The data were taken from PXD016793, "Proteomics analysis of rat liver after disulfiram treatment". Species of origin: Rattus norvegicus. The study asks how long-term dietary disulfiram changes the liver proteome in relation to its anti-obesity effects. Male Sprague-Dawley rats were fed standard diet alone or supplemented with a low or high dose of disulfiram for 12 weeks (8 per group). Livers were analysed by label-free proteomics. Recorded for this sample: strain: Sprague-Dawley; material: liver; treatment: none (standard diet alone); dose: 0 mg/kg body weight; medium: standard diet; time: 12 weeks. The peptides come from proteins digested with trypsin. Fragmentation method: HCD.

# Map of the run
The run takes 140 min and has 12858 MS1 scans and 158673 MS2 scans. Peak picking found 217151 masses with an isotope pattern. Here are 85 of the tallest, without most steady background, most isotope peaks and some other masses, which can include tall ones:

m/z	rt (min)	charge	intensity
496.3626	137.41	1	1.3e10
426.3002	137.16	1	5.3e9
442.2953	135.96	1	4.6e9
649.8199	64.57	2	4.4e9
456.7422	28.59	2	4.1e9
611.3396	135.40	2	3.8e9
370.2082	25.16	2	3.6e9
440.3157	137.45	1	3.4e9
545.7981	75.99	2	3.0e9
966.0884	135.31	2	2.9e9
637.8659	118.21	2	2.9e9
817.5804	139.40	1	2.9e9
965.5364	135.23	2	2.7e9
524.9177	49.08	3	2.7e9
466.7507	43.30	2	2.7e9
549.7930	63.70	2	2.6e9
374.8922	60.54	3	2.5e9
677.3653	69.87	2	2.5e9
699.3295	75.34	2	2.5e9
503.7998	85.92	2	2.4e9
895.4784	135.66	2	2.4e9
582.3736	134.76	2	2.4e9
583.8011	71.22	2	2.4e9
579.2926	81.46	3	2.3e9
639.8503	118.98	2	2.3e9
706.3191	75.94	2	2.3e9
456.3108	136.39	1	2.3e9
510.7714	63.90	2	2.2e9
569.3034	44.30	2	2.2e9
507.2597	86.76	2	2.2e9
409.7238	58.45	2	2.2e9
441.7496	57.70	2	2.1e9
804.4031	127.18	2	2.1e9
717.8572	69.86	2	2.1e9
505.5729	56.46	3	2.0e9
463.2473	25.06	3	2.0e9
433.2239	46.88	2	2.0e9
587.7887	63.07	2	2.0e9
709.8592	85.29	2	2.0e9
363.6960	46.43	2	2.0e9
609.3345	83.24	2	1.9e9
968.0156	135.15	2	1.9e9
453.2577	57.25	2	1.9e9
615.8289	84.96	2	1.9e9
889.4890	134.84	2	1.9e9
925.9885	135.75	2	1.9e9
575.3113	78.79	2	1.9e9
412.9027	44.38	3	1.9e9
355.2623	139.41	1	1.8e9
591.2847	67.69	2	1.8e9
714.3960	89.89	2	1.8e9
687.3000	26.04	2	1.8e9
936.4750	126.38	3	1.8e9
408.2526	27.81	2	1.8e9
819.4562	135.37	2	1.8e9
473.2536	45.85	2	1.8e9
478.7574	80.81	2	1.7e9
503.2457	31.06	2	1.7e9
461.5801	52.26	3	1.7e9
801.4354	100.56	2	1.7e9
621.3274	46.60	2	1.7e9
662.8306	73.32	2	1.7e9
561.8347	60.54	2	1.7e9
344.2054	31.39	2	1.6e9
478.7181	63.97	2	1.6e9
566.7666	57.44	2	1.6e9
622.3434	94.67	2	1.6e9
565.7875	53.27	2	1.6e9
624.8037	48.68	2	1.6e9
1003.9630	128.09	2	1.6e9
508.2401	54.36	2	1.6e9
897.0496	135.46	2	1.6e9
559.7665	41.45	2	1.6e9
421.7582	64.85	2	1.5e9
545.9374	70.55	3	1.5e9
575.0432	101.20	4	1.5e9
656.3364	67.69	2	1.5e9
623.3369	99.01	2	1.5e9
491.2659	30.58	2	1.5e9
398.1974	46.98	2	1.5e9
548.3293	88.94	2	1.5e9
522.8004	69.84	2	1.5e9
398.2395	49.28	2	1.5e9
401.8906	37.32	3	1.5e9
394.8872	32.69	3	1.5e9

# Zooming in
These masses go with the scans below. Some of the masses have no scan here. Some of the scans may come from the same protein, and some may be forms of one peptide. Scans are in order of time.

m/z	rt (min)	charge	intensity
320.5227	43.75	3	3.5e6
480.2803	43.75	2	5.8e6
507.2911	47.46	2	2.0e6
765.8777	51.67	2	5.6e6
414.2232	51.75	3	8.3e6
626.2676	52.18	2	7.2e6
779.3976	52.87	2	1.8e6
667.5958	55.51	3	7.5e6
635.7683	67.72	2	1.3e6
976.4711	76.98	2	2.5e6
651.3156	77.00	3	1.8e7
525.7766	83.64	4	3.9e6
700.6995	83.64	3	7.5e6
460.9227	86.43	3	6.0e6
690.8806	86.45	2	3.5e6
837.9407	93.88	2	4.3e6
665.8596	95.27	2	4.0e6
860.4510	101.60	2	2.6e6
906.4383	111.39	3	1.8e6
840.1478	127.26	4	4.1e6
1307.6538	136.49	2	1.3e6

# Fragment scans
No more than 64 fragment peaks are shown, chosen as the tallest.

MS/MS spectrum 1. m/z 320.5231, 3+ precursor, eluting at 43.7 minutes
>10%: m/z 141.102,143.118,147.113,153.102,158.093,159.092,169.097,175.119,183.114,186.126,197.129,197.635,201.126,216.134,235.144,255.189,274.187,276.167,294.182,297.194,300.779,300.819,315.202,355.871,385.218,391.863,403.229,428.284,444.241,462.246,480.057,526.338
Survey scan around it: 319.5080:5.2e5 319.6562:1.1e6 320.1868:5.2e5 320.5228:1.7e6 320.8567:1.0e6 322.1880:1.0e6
Peptide: SKVELEVR
Posterior probability: 0.99
Source protein: Integrin beta-3 (Itgb3, Q8R2H2)
Identified fragments: 158.093 [y1-NH3]; 175.119 [y1]; 216.134 [b2]; 274.187 [y2]; 297.194 [b3-H2O]; 315.202 [b3]; 385.218 [y3-H2O]; 403.229 [y3]; 444.241 [b4]

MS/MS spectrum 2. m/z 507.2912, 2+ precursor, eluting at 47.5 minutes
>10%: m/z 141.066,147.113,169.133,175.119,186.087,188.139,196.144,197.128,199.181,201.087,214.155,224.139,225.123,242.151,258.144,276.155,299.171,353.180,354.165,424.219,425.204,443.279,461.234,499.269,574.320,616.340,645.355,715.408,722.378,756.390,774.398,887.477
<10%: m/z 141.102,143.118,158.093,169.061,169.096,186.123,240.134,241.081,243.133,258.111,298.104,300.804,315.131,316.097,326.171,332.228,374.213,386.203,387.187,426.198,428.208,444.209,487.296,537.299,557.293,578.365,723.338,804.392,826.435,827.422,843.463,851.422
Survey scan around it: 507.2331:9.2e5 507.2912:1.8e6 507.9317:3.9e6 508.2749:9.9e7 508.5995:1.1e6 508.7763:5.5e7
Peptide: NAILDQLAR
Posterior probability: 0.55
Competing matches: QGLEVLAQR, probability 0.05; anything else, probability 0.40
Identified fragments (best match): 158.093 [a2]; 169.061 [b2-NH3]; 175.119 [y1]; 186.087 [b2]; 299.171 [b3]; 487.296 [y4]; 715.408 [y6]
Probably co-isolated: QLEALGQEK [z=2] - 147.113 [y1]; 242.151 [b2]; 276.155 [y2]; 461.234 [y4]; 574.320 [y5]; 645.355 [y6]; 774.398 [y7]; 887.477 [y8]

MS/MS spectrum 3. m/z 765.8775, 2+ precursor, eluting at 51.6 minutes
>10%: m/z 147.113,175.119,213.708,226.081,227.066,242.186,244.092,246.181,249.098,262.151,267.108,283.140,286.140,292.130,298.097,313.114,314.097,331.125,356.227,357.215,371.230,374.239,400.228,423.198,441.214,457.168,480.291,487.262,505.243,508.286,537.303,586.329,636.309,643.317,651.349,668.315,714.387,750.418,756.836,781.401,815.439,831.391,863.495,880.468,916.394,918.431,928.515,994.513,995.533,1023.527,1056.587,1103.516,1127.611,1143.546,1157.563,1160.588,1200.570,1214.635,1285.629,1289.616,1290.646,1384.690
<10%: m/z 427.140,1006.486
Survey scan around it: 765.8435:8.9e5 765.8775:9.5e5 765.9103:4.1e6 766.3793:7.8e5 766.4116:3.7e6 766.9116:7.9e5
Peptide: GSGDSAQITQVSPQR
Posterior probability: 0.99
Source protein: Integrin beta-3 (Itgb3, Q8R2H2)
Identified fragments: 175.119 [y1]; 331.125 [internal GDSA]; 400.228 [y3]; 457.168 [b6-H2O]; 487.262 [y4]; 586.329 [y5]; 714.387 [y6]; 815.439 [y7]; 928.515 [y8]; 1056.587 [y9]; 1127.611 [y10]; 1214.635 [y11]
Probably co-isolated: LKEHC[Carbamidomethyl]IVNYQVK [z=2] - 147.113 [y1]; 242.186 [b2]; 246.181 [y2]; 371.230 [b3]; 374.239 [y3]; 508.286 [b4]; 537.303 [y4]; 651.349 [y5]; 668.315 [b5]; 781.401 [b6]; 863.495 [y7]; 880.468 [b7]; 994.513 [b8]; 1023.527 [y8]; 1160.588 [y9]; 1285.629 [b10]

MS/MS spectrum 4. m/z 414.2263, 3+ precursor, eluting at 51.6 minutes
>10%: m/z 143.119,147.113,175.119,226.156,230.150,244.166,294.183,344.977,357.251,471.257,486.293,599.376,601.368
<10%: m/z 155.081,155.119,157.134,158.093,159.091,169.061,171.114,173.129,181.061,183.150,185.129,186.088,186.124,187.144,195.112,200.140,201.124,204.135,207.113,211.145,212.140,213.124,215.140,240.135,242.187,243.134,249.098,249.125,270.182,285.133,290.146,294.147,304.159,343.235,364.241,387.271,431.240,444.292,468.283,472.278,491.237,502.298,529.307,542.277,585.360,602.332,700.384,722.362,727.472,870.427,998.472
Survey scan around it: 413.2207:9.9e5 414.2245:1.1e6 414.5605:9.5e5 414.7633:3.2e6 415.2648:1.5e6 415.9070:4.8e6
Peptide: none found

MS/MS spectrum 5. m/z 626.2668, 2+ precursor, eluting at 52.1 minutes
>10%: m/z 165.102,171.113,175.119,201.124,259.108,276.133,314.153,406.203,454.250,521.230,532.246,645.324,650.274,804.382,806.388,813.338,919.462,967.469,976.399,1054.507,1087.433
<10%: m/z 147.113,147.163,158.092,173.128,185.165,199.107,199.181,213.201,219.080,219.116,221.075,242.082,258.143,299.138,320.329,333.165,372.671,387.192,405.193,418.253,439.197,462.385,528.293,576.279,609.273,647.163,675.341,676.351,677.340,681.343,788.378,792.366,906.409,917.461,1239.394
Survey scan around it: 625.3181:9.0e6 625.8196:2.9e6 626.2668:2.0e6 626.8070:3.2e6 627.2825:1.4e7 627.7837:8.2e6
Peptide: FQYYEDSSGR
Posterior probability: 0.99
Source protein: Integrin beta-3 (Itgb3, Q8R2H2)
Identified fragments: 158.092 [y1-NH3]; 175.119 [y1]; 259.108 [b2-NH3]; 276.133 [b2]; 406.203 [y4]; 439.197 [b3]; 521.230 [y5]; 650.274 [y6]; 813.338 [y7]; 976.399 [y8]; 1087.433 [y9-NH3]

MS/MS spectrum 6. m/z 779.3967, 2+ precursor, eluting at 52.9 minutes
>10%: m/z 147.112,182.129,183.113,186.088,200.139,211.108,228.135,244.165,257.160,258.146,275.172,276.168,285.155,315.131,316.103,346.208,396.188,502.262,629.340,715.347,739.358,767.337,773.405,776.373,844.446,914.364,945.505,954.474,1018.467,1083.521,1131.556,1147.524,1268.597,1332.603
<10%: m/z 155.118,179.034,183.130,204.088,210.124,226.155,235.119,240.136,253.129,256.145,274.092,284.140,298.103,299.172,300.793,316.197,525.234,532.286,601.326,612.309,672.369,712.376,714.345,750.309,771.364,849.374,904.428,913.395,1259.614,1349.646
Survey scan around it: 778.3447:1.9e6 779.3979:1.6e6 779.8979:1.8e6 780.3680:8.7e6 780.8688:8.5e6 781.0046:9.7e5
Peptide: LGQQGETATAVPETR
Posterior probability: 0.90
Source protein: Ras-related protein Rab (Rab32, A0ABK0LDU5)
Identified fragments: 276.168 [y2]; 299.172 [b3]; 502.262 [y4]; 601.326 [y5]; 672.369 [y6]; 714.345 [b7]; 773.405 [y7]; 844.446 [y8]; 945.505 [y9]; 1131.556 [y11]; 1259.614 [y12]
Probably co-isolated: QVGQENQM[Oxidation]PWAQK [z=2] - 147.112 [y1]; 228.135 [b2]; 275.172 [y2]; 285.155 [b3]; 346.208 [y3]; 532.286 [y4]; 629.340 [y5]; 776.373 [y6]; 1147.524 [y9]; 1332.603 [y11]

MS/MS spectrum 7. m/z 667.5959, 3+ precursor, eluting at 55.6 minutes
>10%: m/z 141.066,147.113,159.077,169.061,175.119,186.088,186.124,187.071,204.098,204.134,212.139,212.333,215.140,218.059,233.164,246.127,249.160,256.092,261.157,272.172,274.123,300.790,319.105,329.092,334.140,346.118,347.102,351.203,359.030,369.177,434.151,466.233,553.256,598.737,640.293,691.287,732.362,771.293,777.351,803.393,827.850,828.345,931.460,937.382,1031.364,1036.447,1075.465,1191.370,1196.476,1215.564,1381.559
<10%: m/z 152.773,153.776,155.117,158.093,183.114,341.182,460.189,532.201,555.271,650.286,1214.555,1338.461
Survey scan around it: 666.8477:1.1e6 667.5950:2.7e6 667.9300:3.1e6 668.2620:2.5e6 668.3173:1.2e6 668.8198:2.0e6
Peptide: GEC[Carbamidomethyl]LC[Carbamidomethyl]GQC[Carbamidomethyl]VC[Carbamidomethyl]HSSDFGK
Posterior probability: 0.99
Source protein: Integrin beta-3 (Itgb3, Q8R2H2)
Identified fragments: 147.113 [y1]; 158.093 [internal GQ-CO]; 159.077 [a2]; 169.061 [b2-H2O]; 186.088 [internal GQ]; 186.124 [y2-H2O]; 187.071 [b2]; 204.134 [y2]; 218.059 [internal C[Carbamidomethyl]G]; 246.127 [internal C[Carbamidomethyl]L-CO]; 274.123 [internal C[Carbamidomethyl]L]; 319.105 [a3]; 329.092 [b3-H2O]; 346.118 [internal C[Carbamidomethyl]GQ]; 347.102 [b3]; 351.203 [y3]; 434.151 [internal C[Carbamidomethyl]LC[Carbamidomethyl]]; 460.189 [b4]; 466.233 [y4]; 553.256 [y5]; 598.737 [y10 2+]; 640.293 [y6]; 691.287 [y12 2+]; 771.293 [y13 2+]; 777.351 [y7]; 827.850 [y14 2+]; 828.345 [y14 2+ isotope]; 937.382 [y8]; 1036.447 [y9]; 1196.476 [y10]; 1381.559 [y12]

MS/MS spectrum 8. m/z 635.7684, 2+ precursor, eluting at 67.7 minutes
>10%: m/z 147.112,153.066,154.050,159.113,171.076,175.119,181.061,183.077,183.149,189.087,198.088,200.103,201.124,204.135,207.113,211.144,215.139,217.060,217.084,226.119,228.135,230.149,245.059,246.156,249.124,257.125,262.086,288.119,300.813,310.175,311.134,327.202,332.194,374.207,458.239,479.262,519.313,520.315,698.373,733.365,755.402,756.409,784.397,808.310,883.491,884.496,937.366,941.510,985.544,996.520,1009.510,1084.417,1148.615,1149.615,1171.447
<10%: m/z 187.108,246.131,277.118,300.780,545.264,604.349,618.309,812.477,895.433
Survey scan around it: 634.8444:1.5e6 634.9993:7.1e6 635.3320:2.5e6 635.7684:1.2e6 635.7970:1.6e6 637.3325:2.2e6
Peptide: VSFEMDEEER
Posterior probability: 0.75
Competing matches: anything else, probability 0.25
Source protein: MICOS complex subunit Mic25 (Chchd6, D4A7N1), if the peptide is right
Identified fragments: 159.113 [a2]; 175.119 [y1]; 187.108 [b2]; 808.310 [y6]; 937.366 [y7]; 1084.417 [y8]; 1171.447 [y9]
Probably co-isolated: SEAQQPIYTKPLSPDAR [z=3] - 246.156 [y2]; 288.119 [b3]; 545.264 [y5]; 755.402 [y7]; 883.491 [y8]

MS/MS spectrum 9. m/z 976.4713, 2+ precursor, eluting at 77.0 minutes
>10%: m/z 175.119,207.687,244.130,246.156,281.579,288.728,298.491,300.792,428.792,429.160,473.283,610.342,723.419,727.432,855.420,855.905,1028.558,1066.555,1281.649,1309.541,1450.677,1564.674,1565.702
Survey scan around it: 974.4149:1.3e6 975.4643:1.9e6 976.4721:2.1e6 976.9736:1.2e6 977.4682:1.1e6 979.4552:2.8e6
Peptide: IEPDSESQDEVIHNIAR
Posterior probability: 0.99
Source protein: BH3-interacting domain death agonist (Bid, Q9JLT6)
Identified fragments: 175.119 [y1]; 246.156 [y2]; 429.160 [internal EPDS]; 473.283 [y4]; 610.342 [y5]; 723.419 [y6]; 855.420 [y15 2+]; 1066.555 [y9]; 1281.649 [y11]

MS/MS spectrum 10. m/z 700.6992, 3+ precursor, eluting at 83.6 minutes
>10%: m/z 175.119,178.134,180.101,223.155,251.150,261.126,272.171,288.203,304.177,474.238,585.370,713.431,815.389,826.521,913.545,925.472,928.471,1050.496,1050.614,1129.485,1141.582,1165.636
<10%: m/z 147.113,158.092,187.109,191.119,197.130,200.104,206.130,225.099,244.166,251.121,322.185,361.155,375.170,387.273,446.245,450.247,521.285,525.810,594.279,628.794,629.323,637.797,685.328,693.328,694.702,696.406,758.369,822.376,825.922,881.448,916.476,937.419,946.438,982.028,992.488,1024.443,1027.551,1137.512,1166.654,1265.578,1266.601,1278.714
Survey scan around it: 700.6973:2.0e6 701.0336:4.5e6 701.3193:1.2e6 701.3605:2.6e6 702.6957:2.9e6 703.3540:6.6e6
Peptide: HLAQAGDELDHSIQPTLVR
Posterior probability: 0.99
Source protein: BH3-interacting domain death agonist (Bid, Q9JLT6)
Identified fragments: 158.092 [y1-NH3]; 175.119 [y1]; 200.104 [internal AQ]; 223.155 [a2]; 225.099 [internal HS]; 251.150 [b2]; 304.177 [b3-H2O]; 322.185 [b3]; 387.273 [y3]; 450.247 [b4]; 521.285 [b5]; 525.810 [y9 2+]; 585.370 [y5]; 594.279 [b11 2+]; 628.794 [b12-H2O 2+]; 637.797 [b12 2+]; 685.328 [b13-H2O 2+]; 693.328 [b7]; 694.702 [prec-H2O 3+]; 696.406 [y6-NH3]; 713.431 [y6]; 758.369 [b14 2+]; 822.376 [b8]; 825.922 [y15 2+]; 826.521 [y7]; 881.448 [y16-NH3 2+]; 913.545 [y8]; 916.476 [y17-H2O 2+]; 925.472 [y17 2+]; 982.028 [y18 2+]; 1050.496 [b10]; 1050.614 [y9]; 1165.636 [y10]; 1278.714 [y11]

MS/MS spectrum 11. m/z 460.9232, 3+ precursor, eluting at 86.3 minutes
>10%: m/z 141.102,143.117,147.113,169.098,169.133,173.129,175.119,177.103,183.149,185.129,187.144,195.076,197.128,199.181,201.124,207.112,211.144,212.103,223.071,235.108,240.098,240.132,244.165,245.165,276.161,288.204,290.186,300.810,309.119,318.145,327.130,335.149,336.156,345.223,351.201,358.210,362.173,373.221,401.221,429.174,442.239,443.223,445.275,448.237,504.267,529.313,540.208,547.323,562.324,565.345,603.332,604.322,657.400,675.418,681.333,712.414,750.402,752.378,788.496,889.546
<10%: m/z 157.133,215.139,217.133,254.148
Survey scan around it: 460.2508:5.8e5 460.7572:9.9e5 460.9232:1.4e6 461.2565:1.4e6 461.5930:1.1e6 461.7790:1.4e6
Peptide: EQSFTIKPVGFK
Posterior probability: 0.99
Source protein: Integrin beta-3 (Itgb3, Q8R2H2)
Identified fragments: 147.113 [y1]; 240.098 [b2-H2O]; 254.148 [internal PVG]; 318.145 [internal SFT-H2O]; 327.130 [b3-H2O]; 336.156 [internal SFT]; 351.201 [y3]; 445.275 [y8 2+]; 547.323 [y5]; 562.324 [y10 2+]; 675.418 [y6]; 788.496 [y7]; 889.546 [y8]

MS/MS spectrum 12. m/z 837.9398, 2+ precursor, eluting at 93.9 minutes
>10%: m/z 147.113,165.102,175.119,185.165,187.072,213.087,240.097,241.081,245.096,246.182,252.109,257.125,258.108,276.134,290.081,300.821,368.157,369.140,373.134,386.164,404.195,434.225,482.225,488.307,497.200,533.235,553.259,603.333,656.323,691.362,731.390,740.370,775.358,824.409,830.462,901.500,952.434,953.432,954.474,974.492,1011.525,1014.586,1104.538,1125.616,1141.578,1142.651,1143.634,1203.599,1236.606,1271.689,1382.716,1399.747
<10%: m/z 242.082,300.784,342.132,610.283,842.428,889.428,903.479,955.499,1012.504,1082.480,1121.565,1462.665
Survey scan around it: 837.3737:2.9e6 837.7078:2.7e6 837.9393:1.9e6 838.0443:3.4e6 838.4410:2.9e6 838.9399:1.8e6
Peptide: FQQEQLAVQDELVK
Posterior probability: 0.99
Source protein: MICOS complex subunit Mic25 (Chchd6, D4A7N1)
Identified fragments: 147.113 [y1]; 240.097 [internal QE-H2O]; 246.182 [y2]; 257.125 [internal QQ]; 258.108 [internal QE]; 276.134 [b2]; 368.157 [internal QQE-H2O]; 373.134 [internal QDE]; 386.164 [internal QQE]; 404.195 [b3]; 488.307 [y4]; 533.235 [b4]; 603.333 [y5]; 691.362 [y12-H2O 2+]; 731.390 [y6]; 830.462 [y7]; 901.500 [y8]; 1014.586 [y9]; 1125.616 [y10-NH3]; 1142.651 [y10]; 1271.689 [y11]; 1382.716 [y12-NH3]; 1399.747 [y12]

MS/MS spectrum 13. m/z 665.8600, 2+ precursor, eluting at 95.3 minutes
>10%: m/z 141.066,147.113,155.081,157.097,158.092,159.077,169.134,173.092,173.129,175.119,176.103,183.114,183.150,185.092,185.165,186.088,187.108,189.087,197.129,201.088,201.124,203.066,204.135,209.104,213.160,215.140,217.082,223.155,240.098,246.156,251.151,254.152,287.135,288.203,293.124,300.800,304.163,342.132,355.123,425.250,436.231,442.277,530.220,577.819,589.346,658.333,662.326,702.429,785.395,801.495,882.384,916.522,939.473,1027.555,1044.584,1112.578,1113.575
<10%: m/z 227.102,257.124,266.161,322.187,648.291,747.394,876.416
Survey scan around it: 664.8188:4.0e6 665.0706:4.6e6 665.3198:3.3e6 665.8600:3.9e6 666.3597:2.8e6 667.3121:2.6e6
Peptide: TGQQDVLFPVAR
Posterior probability: 0.99
Source protein: Alanine--tRNA ligase, mitochondrial (Aars2, D3ZX08)
Identified fragments: 141.066 [b2-H2O]; 158.092 [y1-NH3]; 159.077 [b2]; 169.134 [internal PV-CO]; 175.119 [y1]; 185.165 [internal VL-CO]; 186.088 [internal GQ]; 197.129 [internal PV]; 213.160 [internal VL]; 246.156 [y2]; 257.124 [internal QQ]; 287.135 [b3]; 425.250 [y4-NH3]; 442.277 [y4]; 530.220 [b5]; 577.819 [y10-H2O 2+]; 589.346 [y5]; 702.429 [y6]; 801.495 [y7]; 916.522 [y8]; 1027.555 [y9-NH3]; 1044.584 [y9]

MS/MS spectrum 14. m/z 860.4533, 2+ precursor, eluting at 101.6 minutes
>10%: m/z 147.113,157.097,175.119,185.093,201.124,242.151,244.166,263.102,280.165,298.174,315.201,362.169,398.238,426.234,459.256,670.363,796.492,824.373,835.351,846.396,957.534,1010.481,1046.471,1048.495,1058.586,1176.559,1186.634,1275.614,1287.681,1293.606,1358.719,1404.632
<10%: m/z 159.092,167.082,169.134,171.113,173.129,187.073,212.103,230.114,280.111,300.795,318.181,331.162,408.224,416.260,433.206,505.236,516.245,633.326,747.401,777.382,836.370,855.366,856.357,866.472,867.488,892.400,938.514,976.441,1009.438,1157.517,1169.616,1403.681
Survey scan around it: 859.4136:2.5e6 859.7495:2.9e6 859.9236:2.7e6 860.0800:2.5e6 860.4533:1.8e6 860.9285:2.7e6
Peptide: FDVATQTPLTTEQLR
Posterior probability: 0.99
Source protein: Alanine--tRNA ligase, mitochondrial (Aars2, D3ZX08)
Identified fragments: 175.119 [y1]; 263.102 [b2]; 331.162 [internal TQT]; 362.169 [b3]; 416.260 [y3]; 433.206 [b4]; 516.245 [b5-H2O]; 747.401 [y6]; 957.534 [y8]; 1058.586 [y9]; 1169.616 [y10-NH3]; 1186.634 [y10]; 1287.681 [y11]; 1358.719 [y12]

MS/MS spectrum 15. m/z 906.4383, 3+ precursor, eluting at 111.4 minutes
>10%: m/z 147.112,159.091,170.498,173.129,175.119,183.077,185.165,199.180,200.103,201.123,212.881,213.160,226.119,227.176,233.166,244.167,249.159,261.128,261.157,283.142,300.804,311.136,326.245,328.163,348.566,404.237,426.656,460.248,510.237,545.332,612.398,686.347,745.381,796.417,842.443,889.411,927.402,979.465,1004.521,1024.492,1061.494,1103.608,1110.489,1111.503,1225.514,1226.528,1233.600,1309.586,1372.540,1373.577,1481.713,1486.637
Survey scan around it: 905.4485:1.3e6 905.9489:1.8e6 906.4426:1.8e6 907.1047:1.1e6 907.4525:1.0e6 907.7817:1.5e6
Peptide: AQQAEAAQEEGLC[Carbamidomethyl]LDVHALEELHR
Posterior probability: 0.90
Source protein: Alanine--tRNA ligase, mitochondrial (Aars2, D3ZX08)
Identified fragments: 175.119 [y1]; 183.077 [b2-NH3]; 200.103 [b2]; 311.136 [b3-NH3]; 328.163 [b3]; 510.237 [b5-H2O]; 796.417 [y6]; 927.402 [b9]; 1004.521 [y8]; 1024.492 [y17 2+]; 1103.608 [y9]

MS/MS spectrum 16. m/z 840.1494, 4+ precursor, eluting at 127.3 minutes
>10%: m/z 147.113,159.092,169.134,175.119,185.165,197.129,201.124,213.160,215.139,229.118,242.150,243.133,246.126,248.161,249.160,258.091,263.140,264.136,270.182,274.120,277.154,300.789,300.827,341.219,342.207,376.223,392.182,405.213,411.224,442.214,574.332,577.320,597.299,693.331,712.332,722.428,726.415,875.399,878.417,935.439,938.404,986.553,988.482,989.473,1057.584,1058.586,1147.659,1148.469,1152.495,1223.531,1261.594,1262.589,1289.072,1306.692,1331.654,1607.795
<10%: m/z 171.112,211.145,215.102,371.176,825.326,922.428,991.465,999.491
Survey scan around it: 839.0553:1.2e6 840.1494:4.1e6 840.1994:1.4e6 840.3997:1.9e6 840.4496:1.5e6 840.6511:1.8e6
Peptide: none found

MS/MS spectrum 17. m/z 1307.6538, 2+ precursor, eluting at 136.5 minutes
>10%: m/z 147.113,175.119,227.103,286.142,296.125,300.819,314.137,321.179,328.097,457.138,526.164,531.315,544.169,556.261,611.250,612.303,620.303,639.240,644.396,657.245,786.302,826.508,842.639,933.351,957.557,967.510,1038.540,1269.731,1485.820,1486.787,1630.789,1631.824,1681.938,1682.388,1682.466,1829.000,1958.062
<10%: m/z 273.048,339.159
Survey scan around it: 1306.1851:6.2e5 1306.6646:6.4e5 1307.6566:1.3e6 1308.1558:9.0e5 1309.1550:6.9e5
Peptide: C[Pyro-carbamidomethyl]SPESIEFPVSEAQILEALPLSSK
Posterior probability: 0.70
Competing matches: anything else, probability 0.30
Source protein: Integrin beta-3 (Itgb3, Q8R2H2), if the peptide is right
Identified fragments: 147.113 [y1]; 227.103 [internal PE]; 296.125 [internal SPE-H2O]; 314.137 [internal SPE]; 321.179 [y3]; 328.097 [b3]; 457.138 [b4]; 526.164 [b5-H2O]; 531.315 [y5]; 544.169 [b5]; 556.261 [internal PESIE]; 612.303 [internal PVSEAQ]; 639.240 [b6-H2O]; 644.396 [y6]; 657.245 [b6]; 786.302 [b7]; 933.351 [b8]; 957.557 [y9]; 1269.731 [y12]; 1485.820 [y14]; 1681.938 [y16]; 1829.000 [y17]; 1958.062 [y18]

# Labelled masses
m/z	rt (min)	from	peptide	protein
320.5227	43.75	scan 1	SKVELEVR	Itgb3
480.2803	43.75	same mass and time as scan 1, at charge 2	SKVELEVR	Itgb3
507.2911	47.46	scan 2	NAILDQLAR (uncertain)	-
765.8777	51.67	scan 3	GSGDSAQITQVSPQR	Itgb3
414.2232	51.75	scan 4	unknown	-
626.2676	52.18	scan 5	FQYYEDSSGR	Itgb3
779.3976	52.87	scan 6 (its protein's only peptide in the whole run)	LGQQGETATAVPETR	Rab32 (rests on one peptide)
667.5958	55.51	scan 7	GEC[Carbamidomethyl]LC[Carbamidomethyl]GQC[Carbamidomethyl]VC[Carbamidomethyl]HSSDFGK	Itgb3
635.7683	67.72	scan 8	VSFEMDEEER (uncertain)	Chchd6, if the peptide is right
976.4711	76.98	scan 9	IEPDSESQDEVIHNIAR	Bid
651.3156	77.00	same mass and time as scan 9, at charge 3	IEPDSESQDEVIHNIAR	Bid
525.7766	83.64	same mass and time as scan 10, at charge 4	HLAQAGDELDHSIQPTLVR	Bid
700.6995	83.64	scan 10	HLAQAGDELDHSIQPTLVR	Bid
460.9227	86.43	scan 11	EQSFTIKPVGFK	Itgb3
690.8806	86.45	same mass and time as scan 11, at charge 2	EQSFTIKPVGFK	Itgb3
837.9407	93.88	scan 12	FQQEQLAVQDELVK	Chchd6
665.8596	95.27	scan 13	TGQQDVLFPVAR	Aars2
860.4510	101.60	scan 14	FDVATQTPLTTEQLR	Aars2
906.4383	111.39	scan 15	AQQAEAAQEEGLC[Carbamidomethyl]LDVHALEELHR	Aars2
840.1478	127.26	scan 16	unknown	-
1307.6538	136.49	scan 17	C[Pyro-carbamidomethyl]SPESIEFPVSEAQILEALPLSSK (uncertain)	Itgb3, if the peptide is right

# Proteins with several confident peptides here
- Scans 1, 3, 5, 7 and 11: 5 peptides of Integrin beta-3 (Itgb3, Q8R2H2). These scans cover residues 98-112, 378-385, 436-447, 524-540 and 692-701 of its 787 residues. Scan 17 may belong here too.
- Scans 9 and 10: 2 peptides of BH3-interacting domain death agonist (Bid, Q9JLT6). These scans cover residues 73-108 of its 196 residues.
- Scans 13, 14 and 15: 3 peptides of Alanine--tRNA ligase, mitochondrial (Aars2, D3ZX08). These scans cover residues 481-504, 581-592 and 664-678 of its 985 residues.